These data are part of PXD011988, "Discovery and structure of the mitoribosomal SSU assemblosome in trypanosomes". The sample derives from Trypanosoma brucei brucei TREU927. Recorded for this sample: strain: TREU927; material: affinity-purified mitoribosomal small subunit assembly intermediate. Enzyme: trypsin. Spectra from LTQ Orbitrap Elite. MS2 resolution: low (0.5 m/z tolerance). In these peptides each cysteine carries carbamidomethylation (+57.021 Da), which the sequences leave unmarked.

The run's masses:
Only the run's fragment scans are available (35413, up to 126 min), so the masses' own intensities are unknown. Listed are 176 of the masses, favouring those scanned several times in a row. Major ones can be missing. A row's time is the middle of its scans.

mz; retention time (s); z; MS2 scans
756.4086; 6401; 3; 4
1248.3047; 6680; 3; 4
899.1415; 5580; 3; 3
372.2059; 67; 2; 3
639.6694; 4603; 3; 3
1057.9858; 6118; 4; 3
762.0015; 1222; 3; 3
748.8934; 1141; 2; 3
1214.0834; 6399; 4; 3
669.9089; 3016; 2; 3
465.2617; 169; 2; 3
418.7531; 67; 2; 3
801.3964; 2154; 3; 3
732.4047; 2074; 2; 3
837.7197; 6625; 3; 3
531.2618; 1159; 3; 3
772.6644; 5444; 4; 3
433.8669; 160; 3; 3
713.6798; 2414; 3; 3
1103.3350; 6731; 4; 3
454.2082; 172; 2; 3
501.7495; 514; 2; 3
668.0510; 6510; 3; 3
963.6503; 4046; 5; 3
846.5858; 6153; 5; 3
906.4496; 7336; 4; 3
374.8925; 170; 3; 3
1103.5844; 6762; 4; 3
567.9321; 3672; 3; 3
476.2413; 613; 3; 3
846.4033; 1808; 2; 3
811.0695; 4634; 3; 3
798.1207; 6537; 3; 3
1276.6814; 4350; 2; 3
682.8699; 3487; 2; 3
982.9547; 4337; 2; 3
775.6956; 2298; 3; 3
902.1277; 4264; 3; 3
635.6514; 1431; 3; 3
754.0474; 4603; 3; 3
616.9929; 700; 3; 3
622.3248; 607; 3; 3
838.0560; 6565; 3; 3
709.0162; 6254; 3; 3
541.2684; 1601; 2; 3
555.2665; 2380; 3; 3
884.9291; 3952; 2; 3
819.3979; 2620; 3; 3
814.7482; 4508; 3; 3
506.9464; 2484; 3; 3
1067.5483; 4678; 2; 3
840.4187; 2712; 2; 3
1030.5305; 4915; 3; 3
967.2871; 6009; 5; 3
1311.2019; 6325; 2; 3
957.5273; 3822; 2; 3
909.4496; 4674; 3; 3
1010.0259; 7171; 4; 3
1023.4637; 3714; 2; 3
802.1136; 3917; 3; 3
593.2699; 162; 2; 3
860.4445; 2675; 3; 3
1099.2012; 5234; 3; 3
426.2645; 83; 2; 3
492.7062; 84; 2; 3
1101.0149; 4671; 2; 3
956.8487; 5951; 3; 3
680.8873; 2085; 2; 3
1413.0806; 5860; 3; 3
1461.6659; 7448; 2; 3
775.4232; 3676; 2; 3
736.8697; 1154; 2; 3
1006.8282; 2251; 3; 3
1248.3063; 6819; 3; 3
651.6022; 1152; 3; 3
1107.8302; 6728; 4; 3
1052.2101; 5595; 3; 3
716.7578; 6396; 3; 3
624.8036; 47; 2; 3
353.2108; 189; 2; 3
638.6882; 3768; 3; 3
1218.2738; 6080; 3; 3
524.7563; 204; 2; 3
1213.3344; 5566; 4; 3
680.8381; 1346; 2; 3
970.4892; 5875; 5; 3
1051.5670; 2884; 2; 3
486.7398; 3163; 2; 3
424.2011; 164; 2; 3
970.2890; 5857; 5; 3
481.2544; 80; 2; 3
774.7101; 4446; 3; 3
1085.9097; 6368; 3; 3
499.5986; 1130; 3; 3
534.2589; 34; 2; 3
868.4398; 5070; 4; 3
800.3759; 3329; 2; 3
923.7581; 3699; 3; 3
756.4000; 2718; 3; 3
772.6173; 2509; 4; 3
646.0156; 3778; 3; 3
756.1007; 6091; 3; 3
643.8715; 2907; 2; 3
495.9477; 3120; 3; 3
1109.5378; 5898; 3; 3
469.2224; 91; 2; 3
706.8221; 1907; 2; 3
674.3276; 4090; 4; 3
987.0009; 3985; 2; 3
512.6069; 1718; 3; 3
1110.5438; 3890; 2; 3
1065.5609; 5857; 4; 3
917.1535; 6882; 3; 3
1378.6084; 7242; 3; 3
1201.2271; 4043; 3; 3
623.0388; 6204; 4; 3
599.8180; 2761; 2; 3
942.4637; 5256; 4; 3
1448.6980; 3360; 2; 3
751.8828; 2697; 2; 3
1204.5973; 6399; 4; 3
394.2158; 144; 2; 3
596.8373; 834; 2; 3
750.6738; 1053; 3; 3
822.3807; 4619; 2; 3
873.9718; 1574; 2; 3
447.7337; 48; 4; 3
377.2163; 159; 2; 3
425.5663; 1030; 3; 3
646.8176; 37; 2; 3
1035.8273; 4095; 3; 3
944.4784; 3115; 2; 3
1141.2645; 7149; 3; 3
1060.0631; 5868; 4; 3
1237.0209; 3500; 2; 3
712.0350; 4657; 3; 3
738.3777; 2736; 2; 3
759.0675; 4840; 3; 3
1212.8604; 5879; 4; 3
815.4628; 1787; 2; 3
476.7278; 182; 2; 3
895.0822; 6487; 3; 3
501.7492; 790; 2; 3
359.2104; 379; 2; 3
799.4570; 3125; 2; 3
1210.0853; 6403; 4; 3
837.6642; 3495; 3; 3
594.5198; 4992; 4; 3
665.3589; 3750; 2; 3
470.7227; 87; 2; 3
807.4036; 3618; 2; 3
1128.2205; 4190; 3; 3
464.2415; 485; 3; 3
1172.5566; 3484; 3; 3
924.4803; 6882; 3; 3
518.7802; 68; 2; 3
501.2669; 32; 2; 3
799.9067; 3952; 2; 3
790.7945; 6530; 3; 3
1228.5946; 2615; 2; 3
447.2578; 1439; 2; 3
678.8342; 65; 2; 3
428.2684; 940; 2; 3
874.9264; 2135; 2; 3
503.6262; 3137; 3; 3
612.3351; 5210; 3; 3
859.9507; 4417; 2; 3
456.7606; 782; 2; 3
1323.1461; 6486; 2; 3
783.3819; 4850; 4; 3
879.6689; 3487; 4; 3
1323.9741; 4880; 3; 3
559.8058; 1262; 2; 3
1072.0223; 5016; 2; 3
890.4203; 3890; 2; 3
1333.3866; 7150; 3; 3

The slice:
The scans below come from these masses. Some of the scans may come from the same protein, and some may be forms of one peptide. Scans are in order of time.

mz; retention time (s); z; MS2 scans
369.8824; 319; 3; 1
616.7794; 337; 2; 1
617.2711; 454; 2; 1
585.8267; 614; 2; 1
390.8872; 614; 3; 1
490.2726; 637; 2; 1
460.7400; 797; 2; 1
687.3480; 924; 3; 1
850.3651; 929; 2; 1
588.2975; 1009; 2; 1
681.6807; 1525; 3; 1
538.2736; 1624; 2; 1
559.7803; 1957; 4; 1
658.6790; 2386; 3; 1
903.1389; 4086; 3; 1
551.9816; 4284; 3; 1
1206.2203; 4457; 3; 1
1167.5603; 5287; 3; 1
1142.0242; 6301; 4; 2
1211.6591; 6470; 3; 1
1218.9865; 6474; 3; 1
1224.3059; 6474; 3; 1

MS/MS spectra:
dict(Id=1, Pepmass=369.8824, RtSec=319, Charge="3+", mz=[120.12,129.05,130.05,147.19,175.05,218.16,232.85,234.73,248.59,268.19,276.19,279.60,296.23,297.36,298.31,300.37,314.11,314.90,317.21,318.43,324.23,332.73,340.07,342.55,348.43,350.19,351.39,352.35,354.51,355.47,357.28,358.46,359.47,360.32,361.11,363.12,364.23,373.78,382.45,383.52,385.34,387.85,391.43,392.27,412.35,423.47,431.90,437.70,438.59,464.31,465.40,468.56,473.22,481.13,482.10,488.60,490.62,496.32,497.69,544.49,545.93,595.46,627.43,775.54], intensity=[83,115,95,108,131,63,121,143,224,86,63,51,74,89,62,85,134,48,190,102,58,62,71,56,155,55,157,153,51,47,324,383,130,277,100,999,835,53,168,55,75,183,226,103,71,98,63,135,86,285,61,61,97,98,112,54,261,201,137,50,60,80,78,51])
Best hit: KRVEMFVAK (almost certain, 99%)
Assignments: immonium F 120.12; y1-H2O 129.05; y1 147.19; y2 218.16; y4++ 232.85; b2-NH3 268.19; y3 317.21; y6++ 363.12; y7++ 412.35; y4 464.31; y4 isotope 465.40; y8++ 490.62; y5 595.46

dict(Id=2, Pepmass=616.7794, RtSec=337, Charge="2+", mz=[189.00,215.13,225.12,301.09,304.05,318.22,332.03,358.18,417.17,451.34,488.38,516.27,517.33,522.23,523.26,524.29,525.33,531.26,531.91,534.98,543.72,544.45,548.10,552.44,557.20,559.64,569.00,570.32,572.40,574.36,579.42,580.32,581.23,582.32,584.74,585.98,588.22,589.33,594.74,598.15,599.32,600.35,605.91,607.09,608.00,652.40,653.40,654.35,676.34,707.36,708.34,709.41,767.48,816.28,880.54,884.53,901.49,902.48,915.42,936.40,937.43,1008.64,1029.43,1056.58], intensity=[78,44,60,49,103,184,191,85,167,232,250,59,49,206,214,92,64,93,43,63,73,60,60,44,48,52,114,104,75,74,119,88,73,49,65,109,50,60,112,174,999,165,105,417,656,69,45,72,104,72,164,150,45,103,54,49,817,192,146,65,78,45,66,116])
Best hit: GGGCPQCVVNGK (almost certain, 99%)
Assignments: y3-NH3 301.09; a4 304.05; y3 318.22; b4 332.03; y4 417.17; y8++ 451.34; y5 516.27; y9++ 531.26; b6 557.20; precursor-H2O++ 608.00; y6 676.34; b8 816.28; y8-NH3 884.53; y8 901.49; y8 isotope 902.48; b9 915.42; b10 1029.43

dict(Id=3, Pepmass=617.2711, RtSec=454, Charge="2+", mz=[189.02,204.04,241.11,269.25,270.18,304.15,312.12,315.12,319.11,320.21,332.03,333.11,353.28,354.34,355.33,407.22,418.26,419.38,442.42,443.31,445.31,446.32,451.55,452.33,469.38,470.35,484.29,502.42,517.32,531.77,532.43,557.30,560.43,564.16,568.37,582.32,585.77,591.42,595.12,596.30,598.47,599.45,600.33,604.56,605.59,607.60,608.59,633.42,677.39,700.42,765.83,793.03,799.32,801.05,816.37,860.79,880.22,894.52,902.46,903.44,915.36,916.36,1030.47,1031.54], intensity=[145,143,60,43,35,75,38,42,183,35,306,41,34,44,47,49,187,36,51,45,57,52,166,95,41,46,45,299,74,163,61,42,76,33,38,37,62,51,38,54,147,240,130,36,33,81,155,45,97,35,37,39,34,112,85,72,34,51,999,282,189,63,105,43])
Compared with scan 2, the neutral mass is about 0.98 Da heavier. Shared peaks include scan 2's b4, b6, b8 and b9.
Best hit: GGGCPQCVVN(+0.98)GK (almost certain, 99%)
Assignments: y2 204.04; a4 304.15; y3 319.11; b4 332.03; y4 418.26; y4 isotope 419.38; y5 517.32; y9++ 531.77; b6 557.30; precursor-H2O++ 608.59; y6 677.39; b8-NH3 799.32; b8 816.37; y8 902.46; y8 isotope 903.44; b9 915.36; b9 isotope 916.36; b10 1030.47; b10 isotope 1031.54

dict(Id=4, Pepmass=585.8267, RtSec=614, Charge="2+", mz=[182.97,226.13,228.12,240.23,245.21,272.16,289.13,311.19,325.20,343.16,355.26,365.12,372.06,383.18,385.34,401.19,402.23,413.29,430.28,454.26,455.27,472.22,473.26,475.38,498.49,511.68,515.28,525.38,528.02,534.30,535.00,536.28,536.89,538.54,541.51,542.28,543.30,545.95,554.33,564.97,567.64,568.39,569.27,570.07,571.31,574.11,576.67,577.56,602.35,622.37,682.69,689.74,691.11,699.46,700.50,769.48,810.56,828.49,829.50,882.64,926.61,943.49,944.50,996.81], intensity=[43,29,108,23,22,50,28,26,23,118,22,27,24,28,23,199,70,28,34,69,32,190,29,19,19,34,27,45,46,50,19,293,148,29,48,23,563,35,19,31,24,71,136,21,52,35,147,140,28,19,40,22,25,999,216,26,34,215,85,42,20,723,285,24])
Best hit: VKDEPSLINR (almost certain, 99%)
Assignments: b2 228.12; y2-NH3 272.16; y2 289.13; b3-H2O 325.20; b3 343.16; y3 402.23; b4-H2O 454.26; b4 472.22; b4 isotope 473.26; y4 515.28; y9++ 536.28; b5 569.27; b5 isotope 570.07; precursor-H2O++ 576.67; y5 602.35; y6 699.46; y6 isotope 700.50; b7 769.48; y7 828.49; y7 isotope 829.50; y8 943.49; y8 isotope 944.50

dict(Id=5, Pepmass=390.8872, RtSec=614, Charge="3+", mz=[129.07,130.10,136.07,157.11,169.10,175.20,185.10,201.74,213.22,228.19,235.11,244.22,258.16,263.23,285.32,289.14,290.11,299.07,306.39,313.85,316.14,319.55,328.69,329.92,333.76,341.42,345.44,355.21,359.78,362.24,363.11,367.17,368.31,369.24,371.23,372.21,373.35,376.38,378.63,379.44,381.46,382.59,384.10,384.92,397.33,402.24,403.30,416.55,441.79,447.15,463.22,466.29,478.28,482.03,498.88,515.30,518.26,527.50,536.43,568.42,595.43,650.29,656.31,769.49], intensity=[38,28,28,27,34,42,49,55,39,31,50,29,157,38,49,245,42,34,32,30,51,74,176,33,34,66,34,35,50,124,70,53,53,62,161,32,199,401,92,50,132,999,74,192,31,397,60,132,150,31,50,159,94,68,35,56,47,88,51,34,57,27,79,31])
Same neutral mass as scan 4, at another charge and at about the same time. Shared peaks include that scan's b2, b7, y2, y3 and y4.
Best hit: VKDEPSLINR (almost certain, 99%)
Assignments: y1 175.20; b2 228.19; y4++ 258.16; y2 289.14; b6++ 328.69; b7-H2O++ 376.38; y3 402.24; y3 isotope 403.30; b8++ 441.79; y4 515.30; y9-H2O++ 527.50; b6 656.31; b7 769.49

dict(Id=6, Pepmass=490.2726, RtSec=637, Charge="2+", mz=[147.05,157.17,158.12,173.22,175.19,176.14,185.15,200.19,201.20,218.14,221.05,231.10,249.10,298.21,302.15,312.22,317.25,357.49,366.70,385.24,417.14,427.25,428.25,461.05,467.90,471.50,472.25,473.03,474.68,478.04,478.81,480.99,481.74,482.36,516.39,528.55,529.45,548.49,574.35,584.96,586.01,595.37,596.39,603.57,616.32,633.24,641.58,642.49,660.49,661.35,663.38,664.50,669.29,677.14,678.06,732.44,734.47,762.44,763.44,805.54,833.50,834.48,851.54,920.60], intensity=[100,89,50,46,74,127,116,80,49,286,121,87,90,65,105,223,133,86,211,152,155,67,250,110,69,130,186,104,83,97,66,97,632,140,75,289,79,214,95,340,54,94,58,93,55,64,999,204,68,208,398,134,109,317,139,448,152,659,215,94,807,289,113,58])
Relative to scan 1, this peptide measures about 128.09 Da lighter. Recurring here: scan 1's y1, y2, y3 and y5.
Best hit: RVEMFVAK (more likely than not, 80%)
Assignments: y1 147.05; y2-H2O 200.19; y2 218.14; y5++ 298.21; y3 317.25; b3 385.24; precursor-H2O++ 481.74; b4 516.39; y5 595.37; b5 663.38; b5 isotope 664.50; a6 734.47; b6 762.44; b6 isotope 763.44; b7 833.50; b7 isotope 834.48

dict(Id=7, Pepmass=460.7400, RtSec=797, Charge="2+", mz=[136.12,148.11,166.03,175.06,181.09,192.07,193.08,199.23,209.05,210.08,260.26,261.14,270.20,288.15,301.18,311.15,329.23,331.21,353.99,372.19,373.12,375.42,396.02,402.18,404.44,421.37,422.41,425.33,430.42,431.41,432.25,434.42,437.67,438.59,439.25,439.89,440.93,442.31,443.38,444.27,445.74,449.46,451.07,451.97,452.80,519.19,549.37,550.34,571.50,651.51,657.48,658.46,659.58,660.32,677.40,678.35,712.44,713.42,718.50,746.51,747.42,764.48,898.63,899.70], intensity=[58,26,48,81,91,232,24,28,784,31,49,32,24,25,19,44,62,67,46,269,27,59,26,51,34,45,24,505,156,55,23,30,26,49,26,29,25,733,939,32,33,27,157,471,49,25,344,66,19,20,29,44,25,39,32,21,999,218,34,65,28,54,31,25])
Best hit: AHYFNLR (almost certain, 99%)
Assignments: immonium Y 136.12; y1 175.06; a2 181.09; b2-NH3 192.07; b2 209.05; y2-H2O 270.20; y2 288.15; b3 372.19; b3 isotope 373.12; y3 402.18; y6++ 425.33; precursor-H2O++ 451.97; b4 519.19; y4 549.37; y4 isotope 550.34; y5 712.44; y5 isotope 713.42; b6 746.51; b6 isotope 747.42

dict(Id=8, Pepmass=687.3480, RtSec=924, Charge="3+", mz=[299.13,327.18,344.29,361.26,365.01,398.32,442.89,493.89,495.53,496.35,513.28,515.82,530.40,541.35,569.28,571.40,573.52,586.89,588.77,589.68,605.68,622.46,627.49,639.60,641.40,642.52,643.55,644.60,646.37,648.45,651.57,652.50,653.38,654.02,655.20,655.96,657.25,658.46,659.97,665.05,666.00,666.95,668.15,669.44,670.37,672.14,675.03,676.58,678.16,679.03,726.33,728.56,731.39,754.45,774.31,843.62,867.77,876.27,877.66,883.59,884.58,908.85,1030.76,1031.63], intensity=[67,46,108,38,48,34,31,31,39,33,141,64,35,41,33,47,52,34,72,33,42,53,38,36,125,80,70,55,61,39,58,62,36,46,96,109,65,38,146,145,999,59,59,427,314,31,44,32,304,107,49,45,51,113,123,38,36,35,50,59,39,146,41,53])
Best hit: RAVADGALEGEM(+15.99)DSQLRPK isolated at M+1 (almost certain, 98%)
Assignments: b3 327.18; b4 398.32; b5 or y4 513.28; y10++ 588.77; y5 641.40; b13++ 666.00; y6 728.56; b8 754.45; b15++ or y14++ 774.31; y7 843.62; b9 883.59; b9 isotope 884.58; b17++ 908.85

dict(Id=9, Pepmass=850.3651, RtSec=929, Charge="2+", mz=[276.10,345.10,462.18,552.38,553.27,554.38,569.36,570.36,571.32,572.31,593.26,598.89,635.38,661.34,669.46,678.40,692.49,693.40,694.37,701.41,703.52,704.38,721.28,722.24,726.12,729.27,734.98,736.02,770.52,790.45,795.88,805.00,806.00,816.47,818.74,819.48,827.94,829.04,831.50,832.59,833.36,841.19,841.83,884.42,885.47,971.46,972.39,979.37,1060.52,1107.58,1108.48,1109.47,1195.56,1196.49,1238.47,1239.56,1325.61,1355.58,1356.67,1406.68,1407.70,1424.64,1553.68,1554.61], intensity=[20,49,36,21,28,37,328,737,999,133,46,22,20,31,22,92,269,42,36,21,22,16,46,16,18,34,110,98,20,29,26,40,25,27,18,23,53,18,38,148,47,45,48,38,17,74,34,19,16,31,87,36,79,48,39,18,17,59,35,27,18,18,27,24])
Best hit: CAICSHSYQMSVEK (almost certain, 99%)
Assignments: y2 276.10; b3 345.10; y4 462.18; y5 593.26; y11++ 678.40; a6 701.41; y6 721.28; y6 isotope 722.24; b6 729.27; y12++ 734.98; y13++ 770.52; y7 884.42; y7 isotope 885.47; y8 971.46; y8 isotope 972.39; b8 979.37; y9 1108.48; y9 isotope 1109.47; y10 1195.56; y10 isotope 1196.49; b10 1238.47; b10 isotope 1239.56; y11 1355.58; y11 isotope 1356.67; b12-H2O 1406.68; b12-H2O isotope 1407.70; b12 1424.64; b13 1553.68; b13 isotope 1554.61

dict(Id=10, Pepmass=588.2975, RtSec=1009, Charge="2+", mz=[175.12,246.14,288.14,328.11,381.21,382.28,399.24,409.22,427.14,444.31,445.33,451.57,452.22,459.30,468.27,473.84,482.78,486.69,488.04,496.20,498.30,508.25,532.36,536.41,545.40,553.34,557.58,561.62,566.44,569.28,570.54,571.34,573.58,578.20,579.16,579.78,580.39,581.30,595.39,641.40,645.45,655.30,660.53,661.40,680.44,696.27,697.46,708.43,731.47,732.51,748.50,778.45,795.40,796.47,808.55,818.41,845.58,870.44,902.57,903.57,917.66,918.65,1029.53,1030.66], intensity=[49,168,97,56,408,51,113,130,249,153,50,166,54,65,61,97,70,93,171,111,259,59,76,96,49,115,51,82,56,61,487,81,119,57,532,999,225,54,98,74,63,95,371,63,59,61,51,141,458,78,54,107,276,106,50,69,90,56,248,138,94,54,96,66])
Best hit: CLGHIVDYAK (almost certain, 99%)
Assignments: a2 246.14; y3 381.21; y3 isotope 382.28; b4 468.27; y4 496.20; y9++ 508.25; a5 553.34; precursor-H2O++ 579.78; b5 581.30; y5 595.39; b6 680.44; y6 708.43; b7 795.40; b7 isotope 796.47; y7 845.58; y8 902.57; y8 isotope 903.57; b9 1029.53; b9 isotope 1030.66

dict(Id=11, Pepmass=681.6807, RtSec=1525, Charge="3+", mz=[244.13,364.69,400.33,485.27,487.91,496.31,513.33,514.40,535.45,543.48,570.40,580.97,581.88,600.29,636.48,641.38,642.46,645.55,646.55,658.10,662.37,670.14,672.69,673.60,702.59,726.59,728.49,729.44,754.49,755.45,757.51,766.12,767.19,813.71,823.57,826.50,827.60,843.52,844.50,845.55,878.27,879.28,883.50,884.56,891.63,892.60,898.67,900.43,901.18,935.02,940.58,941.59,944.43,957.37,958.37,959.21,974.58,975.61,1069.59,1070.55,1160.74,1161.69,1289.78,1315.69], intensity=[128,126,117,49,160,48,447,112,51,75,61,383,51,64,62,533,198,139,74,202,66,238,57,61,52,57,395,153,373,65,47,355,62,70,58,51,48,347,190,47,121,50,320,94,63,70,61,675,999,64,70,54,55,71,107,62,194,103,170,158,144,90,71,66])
Best hit: RAVADGALEGEMDSQLRPK (almost certain, 99%)
Assignments: y2 244.13; y6++ 364.69; y3 400.33; y8++ 487.91; b5 or y4 513.33; b11++ 535.45; b6 570.40; y10++ 580.97; y11-H2O++ 636.48; b7 or y5 641.38; y11++ 645.55; b13++ 658.10; y6 728.49; y6 isotope 729.44; b8 754.49; b8 isotope 755.45; y14++ or b15++ 766.12; y15++ 823.57; y7-NH3 826.50; y7 843.52; y7 isotope 844.50; b9 883.50; b9 isotope 884.56; b17-H2O++ 891.63; b17++ 900.43; y18-H2O++ 935.02; b10 940.58; b10 isotope 941.59; y8 974.58; y8 isotope 975.61; b11 1069.59; y10 1160.74; y10 isotope 1161.69; y11 1289.78; b13 1315.69

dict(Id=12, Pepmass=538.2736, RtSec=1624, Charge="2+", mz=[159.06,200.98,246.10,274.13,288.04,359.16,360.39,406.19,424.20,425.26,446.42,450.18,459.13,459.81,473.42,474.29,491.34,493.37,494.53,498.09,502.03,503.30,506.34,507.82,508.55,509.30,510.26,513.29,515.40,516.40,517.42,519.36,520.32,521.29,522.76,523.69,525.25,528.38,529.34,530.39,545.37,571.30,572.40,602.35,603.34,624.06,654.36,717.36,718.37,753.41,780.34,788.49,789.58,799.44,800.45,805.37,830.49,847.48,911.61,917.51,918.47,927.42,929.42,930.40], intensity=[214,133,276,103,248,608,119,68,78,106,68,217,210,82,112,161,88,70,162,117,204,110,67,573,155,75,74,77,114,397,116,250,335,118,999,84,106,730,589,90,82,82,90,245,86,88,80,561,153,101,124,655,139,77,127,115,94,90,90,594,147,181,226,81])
Best hit: SAEADGWLVK (almost certain, 99%)
Assignments: y2 246.10; b3 288.04; b4 or y3 359.16; b5 474.29; b6-H2O 513.29; y4 545.37; y5 602.35; y5 isotope 603.34; y6 717.36; y6 isotope 718.37; y7 788.49; y7 isotope 789.58; b8 830.49; y8 917.51; y8 isotope 918.47; b9 929.42; b9 isotope 930.40

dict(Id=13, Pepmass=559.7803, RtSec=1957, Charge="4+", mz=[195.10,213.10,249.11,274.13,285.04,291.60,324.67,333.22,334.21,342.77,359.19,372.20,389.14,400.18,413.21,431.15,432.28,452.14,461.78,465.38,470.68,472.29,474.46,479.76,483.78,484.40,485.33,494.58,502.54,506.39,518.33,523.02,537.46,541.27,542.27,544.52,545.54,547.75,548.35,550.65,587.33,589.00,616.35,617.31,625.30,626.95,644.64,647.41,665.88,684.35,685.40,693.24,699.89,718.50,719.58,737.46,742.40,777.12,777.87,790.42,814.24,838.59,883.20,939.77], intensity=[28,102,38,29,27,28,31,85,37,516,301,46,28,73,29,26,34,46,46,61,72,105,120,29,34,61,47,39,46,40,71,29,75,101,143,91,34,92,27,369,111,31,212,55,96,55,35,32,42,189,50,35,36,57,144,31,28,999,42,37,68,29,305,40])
Best hit: DRQPLDLKPGEMGDPDIPSR (almost certain, 99%)
Assignments: y6++ 342.77; y3 359.19; a3 372.20; b3 400.18; y4 472.29; b15+++ 550.65; y5 587.33; b11-H2O++ 616.35; b11++ 625.30; y6 684.35; y6 isotope 685.40; y13++ 699.89; b13++ 719.58; b14++ 777.12; b16++ 883.20

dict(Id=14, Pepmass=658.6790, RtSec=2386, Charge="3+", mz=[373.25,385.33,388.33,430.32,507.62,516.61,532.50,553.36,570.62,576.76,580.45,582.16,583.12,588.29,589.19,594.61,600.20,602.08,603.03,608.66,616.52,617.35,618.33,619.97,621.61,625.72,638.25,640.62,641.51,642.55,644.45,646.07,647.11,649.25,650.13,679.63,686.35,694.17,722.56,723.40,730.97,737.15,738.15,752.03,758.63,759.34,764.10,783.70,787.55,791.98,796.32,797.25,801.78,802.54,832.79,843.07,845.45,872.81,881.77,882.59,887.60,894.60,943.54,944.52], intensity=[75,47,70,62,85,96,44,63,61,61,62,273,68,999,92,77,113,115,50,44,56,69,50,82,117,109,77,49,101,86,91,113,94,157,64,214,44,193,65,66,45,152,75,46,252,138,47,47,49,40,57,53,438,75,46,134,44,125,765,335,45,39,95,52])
Best hit: VLCEDGRLPFQAGTALAR (almost certain, 99%)
Assignments: b3 373.25; y4 430.32; y10++ 516.61; y6 588.29; y6 isotope 589.19; b5 617.35; y13++ 679.63; b12++ 694.17; y14++ 737.15; y8 787.55; y15++ 801.78; y16++ 881.77; b8 943.54; b8 isotope 944.52

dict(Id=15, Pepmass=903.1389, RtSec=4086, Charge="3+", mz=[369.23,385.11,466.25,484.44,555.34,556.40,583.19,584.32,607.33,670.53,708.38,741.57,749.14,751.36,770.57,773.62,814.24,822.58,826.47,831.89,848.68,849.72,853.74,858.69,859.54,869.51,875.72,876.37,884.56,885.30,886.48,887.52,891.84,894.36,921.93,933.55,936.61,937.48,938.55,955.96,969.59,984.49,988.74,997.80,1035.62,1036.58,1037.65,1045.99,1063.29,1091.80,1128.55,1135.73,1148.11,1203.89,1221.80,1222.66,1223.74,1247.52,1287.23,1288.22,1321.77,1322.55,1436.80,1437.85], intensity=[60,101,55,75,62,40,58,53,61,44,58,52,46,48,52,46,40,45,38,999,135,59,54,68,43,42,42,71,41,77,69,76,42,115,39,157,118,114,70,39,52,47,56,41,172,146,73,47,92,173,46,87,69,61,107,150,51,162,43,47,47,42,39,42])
Best hit: not identified

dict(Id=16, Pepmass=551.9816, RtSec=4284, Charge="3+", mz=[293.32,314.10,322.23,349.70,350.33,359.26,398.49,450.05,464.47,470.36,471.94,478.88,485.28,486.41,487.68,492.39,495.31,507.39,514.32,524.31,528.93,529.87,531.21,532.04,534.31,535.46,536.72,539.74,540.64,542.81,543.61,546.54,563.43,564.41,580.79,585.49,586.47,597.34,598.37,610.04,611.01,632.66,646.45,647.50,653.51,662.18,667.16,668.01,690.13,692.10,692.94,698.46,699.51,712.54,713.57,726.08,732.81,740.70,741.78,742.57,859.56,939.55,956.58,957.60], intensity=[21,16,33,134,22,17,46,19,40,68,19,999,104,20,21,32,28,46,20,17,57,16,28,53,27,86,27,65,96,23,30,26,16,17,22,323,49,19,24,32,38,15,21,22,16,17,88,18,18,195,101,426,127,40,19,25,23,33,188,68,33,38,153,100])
Best hit: RIPFALPFNLYFR (almost certain, 99%)
Assignments: y2 322.23; b6++ 349.70; b7++ 398.49; y7++ 478.88; y3 485.28; y3 isotope 486.41; b4 514.32; b9++ 528.93; y8++ 535.46; b10++ or b5 585.49; y4 598.37; b11++ 667.16; b6 698.46; b6 isotope 699.51; y5 712.54; y5 isotope 713.57; y6 859.56; y7-NH3 939.55; y7 956.58; y7 isotope 957.60

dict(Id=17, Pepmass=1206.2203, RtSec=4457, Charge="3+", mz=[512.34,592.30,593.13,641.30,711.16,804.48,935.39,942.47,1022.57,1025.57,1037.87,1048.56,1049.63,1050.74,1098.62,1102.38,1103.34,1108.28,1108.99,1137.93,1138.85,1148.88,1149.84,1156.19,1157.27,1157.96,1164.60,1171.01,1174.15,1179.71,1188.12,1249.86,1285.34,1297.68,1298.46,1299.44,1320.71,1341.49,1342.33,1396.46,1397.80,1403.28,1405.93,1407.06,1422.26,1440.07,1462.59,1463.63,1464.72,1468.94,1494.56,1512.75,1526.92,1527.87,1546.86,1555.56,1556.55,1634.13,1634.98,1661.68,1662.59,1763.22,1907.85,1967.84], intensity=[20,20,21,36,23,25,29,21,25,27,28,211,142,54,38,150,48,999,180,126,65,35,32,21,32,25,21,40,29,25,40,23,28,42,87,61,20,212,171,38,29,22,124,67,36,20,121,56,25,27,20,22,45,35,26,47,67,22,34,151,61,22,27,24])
Best hit: unassigned

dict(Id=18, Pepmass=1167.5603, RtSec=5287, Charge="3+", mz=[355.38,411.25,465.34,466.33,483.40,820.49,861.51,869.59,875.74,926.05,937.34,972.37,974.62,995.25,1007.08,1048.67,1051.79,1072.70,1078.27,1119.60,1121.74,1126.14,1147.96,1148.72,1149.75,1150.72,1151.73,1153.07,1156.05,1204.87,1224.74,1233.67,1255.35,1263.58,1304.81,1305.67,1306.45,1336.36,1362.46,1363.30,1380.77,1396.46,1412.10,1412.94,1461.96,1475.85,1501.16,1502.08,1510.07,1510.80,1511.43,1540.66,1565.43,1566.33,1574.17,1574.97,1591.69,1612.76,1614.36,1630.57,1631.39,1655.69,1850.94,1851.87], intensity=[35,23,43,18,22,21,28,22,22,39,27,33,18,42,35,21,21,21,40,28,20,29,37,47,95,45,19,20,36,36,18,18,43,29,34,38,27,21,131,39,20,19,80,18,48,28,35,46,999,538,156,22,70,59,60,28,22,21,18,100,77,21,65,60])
Best hit: QLLQPVVDVTCFLHPNVCFWWNAEDEQR (almost certain, 99%)
Assignments: b3 355.38; b4-H2O 465.34; b4-H2O isotope 466.33; b4 483.40; y12++ 820.49; y7 861.51; y14++ 926.05; y9 1233.67; y19++ 1255.35; y20++ 1304.81; y21++ or y10-H2O 1362.46; y10 1380.77; y22++ 1412.10; y24++ 1510.07; y11 1540.66; y26++ 1630.57; y14 1850.94; y14 isotope 1851.87

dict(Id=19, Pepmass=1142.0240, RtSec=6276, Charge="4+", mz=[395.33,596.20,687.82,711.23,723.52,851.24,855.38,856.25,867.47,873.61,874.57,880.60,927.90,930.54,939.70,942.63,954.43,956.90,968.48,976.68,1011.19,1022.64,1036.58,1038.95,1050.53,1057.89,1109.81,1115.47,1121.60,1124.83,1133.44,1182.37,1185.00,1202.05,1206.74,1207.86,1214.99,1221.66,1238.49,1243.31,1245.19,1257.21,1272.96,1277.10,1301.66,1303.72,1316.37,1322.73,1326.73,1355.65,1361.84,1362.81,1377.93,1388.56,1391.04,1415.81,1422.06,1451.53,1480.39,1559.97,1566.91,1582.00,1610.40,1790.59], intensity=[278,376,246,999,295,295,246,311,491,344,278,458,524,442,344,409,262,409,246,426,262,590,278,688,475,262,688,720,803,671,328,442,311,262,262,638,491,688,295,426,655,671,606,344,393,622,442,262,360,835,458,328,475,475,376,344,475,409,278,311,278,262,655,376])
Best hit: no reliable match

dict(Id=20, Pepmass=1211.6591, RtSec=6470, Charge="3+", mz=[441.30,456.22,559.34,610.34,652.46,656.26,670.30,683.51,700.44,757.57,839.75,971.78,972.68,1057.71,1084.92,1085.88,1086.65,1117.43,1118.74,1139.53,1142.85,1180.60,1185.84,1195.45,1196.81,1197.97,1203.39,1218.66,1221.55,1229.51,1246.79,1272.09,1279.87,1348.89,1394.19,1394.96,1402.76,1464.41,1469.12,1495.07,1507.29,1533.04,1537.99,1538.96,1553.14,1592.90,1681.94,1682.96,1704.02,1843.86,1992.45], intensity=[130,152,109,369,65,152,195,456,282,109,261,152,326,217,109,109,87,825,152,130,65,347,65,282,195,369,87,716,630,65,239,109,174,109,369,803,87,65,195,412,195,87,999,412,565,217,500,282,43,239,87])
Best hit: ADGSEVPWFQEPPPQLFSGGIPVILPFAPSIIVK (highly likely, 85%)
Assignments: y9 971.78; y10 1084.92; b10 1117.43; y11 1197.97; b23++ 1218.66; b11-NH3 1229.51; b11 1246.79; y12-NH3 1279.87; y13 1394.19; y14 1507.29

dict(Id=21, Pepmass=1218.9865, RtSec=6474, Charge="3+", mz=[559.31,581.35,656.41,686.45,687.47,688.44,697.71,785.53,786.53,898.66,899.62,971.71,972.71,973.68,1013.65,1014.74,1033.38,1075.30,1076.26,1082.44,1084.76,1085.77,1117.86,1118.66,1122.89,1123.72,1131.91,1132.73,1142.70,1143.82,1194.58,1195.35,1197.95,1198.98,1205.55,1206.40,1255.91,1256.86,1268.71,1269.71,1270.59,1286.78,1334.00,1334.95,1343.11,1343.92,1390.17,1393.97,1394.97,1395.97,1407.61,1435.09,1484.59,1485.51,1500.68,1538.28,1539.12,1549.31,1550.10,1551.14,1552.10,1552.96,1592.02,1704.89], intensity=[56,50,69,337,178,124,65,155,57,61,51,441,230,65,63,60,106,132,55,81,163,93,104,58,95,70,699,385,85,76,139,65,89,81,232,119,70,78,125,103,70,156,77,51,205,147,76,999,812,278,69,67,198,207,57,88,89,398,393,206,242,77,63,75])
Best hit: ADGSEVPWFQEPPPQLFSGGIPVILPFAPSIIVK with a sodium ion in place of a proton (+21.982 Da) (unlocalised) (about even, 40%)
Assignments: y13++ 697.71; y9 971.71; y9 isotope 972.71; b20++ 1075.30; y10 1084.76; y10 isotope 1085.77; b21-H2O++ 1122.89; b21++ 1131.91; y23++ 1194.58; y11 1197.95; y11 isotope 1198.98; b11 1268.71; b25++ 1343.11; y13 1393.97; y13 isotope 1394.97; y26++ 1407.61

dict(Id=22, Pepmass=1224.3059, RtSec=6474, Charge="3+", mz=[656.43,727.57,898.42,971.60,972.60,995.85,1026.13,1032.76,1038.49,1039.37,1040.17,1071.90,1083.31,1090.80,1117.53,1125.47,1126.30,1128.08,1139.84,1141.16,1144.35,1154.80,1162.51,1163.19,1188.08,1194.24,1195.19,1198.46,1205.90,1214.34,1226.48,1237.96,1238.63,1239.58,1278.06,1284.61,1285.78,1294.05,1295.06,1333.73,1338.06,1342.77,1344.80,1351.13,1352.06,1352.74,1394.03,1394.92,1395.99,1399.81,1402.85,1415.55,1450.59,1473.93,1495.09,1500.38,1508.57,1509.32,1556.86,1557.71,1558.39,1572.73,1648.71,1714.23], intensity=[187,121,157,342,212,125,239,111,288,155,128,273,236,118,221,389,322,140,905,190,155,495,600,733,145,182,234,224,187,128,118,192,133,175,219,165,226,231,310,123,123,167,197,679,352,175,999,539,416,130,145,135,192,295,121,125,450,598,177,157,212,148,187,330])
Best hit: ADGSEVPWFQEPPPQLFSGGIPVILPFAPSIIVK, carrying a potassium ion in place of a proton (+37.956 Da) at an undetermined site (about even, 40%)
Assignments: y6 or b7 656.43; y7 727.57; y9 971.60; y9 isotope 972.60; b18++ 1026.13; b20++ 1083.31; b10 1117.53; b21++ 1139.84; b22++ 1188.08; y23++ 1194.24; b23++ 1237.96; y24++ 1278.06; b11 1284.61; b24++ 1294.05; b25++ 1351.13; y13 1394.03; y13 isotope 1394.92; y26++ 1415.55; a13 1450.59; y27++ or b28++ 1508.57; y28++ or b29++ 1556.86; y31++ 1714.23

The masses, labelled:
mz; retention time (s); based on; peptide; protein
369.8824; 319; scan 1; KRVEMFVAK; Tb04.2L9.680
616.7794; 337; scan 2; GGGCPQCVVNGK; Tb04.2L9.680
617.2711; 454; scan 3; GGGCPQCVVN(+0.98)GK; Tb04.2L9.680
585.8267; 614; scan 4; VKDEPSLINR; Glycine cleavage system H protein (Q38E17)
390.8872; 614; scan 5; VKDEPSLINR; Glycine cleavage system H protein (Q38E17)
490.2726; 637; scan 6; RVEMFVAK (uncertain); Tb04.2L9.680, if the peptide is right
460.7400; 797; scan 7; AHYFNLR; Uncharacterized protein (Q387N4)
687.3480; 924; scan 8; RAVADGALEGEM(+15.99)DSQLRPK isolated at M+1; Tb04.2L9.680
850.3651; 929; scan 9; CAICSHSYQMSVEK; Tb04.2L9.680
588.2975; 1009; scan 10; CLGHIVDYAK; Uncharacterized protein (Q387N4)
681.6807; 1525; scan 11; RAVADGALEGEMDSQLRPK; Tb04.2L9.680
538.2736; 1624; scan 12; SAEADGWLVK; Glycine cleavage system H protein (Q38E17)
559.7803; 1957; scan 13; DRQPLDLKPGEMGDPDIPSR; Uncharacterized protein (Q387N4)
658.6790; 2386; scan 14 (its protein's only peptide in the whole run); VLCEDGRLPFQAGTALAR; Tb08.26A17.80 (rests on one peptide)
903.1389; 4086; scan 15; unlabelled; -
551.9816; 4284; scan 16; RIPFALPFNLYFR; Uncharacterized protein (Q387N4)
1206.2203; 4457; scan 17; unlabelled; -
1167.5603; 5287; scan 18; QLLQPVVDVTCFLHPNVCFWWNAEDEQR; Uncharacterized protein (Q387N4)
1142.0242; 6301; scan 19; unlabelled; -
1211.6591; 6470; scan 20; ADGSEVPWFQEPPPQLFSGGIPVILPFAPSIIVK; Uncharacterized protein (Q387N4)
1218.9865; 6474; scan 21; ADGSEVPWFQEPPPQLFSGGIPVILPFAPSIIVK and a sodium ion in place of a proton (+21.982 Da), position not fixed by the fragments (only a guess); Uncharacterized protein (Q387N4), if the peptide is right
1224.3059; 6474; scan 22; ADGSEVPWFQEPPPQLFSGGIPVILPFAPSIIVK with a potassium ion in place of a proton (+37.956 Da) (unlocalised) (only a guess); Uncharacterized protein (Q387N4), if the peptide is right

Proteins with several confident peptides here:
- Scans 1, 2, 3, 8, 9 and 11: 4 peptides of Treble clef zinc finger domain-containing protein (Tb04.2L9.680, Q581T4). These scans cover residues 31-39, 84-97 and 102-132 of its 143 residues. Scan 6 may belong here too.
- Scans 4, 5 and 12: 2 peptides of Glycine cleavage system H protein (Tb09.211.1380, Q38E17). These scans cover residues 98-117 of its 138 residues.
- Scans 7, 10, 13, 16, 18 and 20: 6 peptides of Uncharacterized protein (Tb11.03.0960, Q387N4). These scans cover residues 278-297, 327-360, 377-427 and 452-458 of its 463 residues. Scans 21 and 22 may belong here too.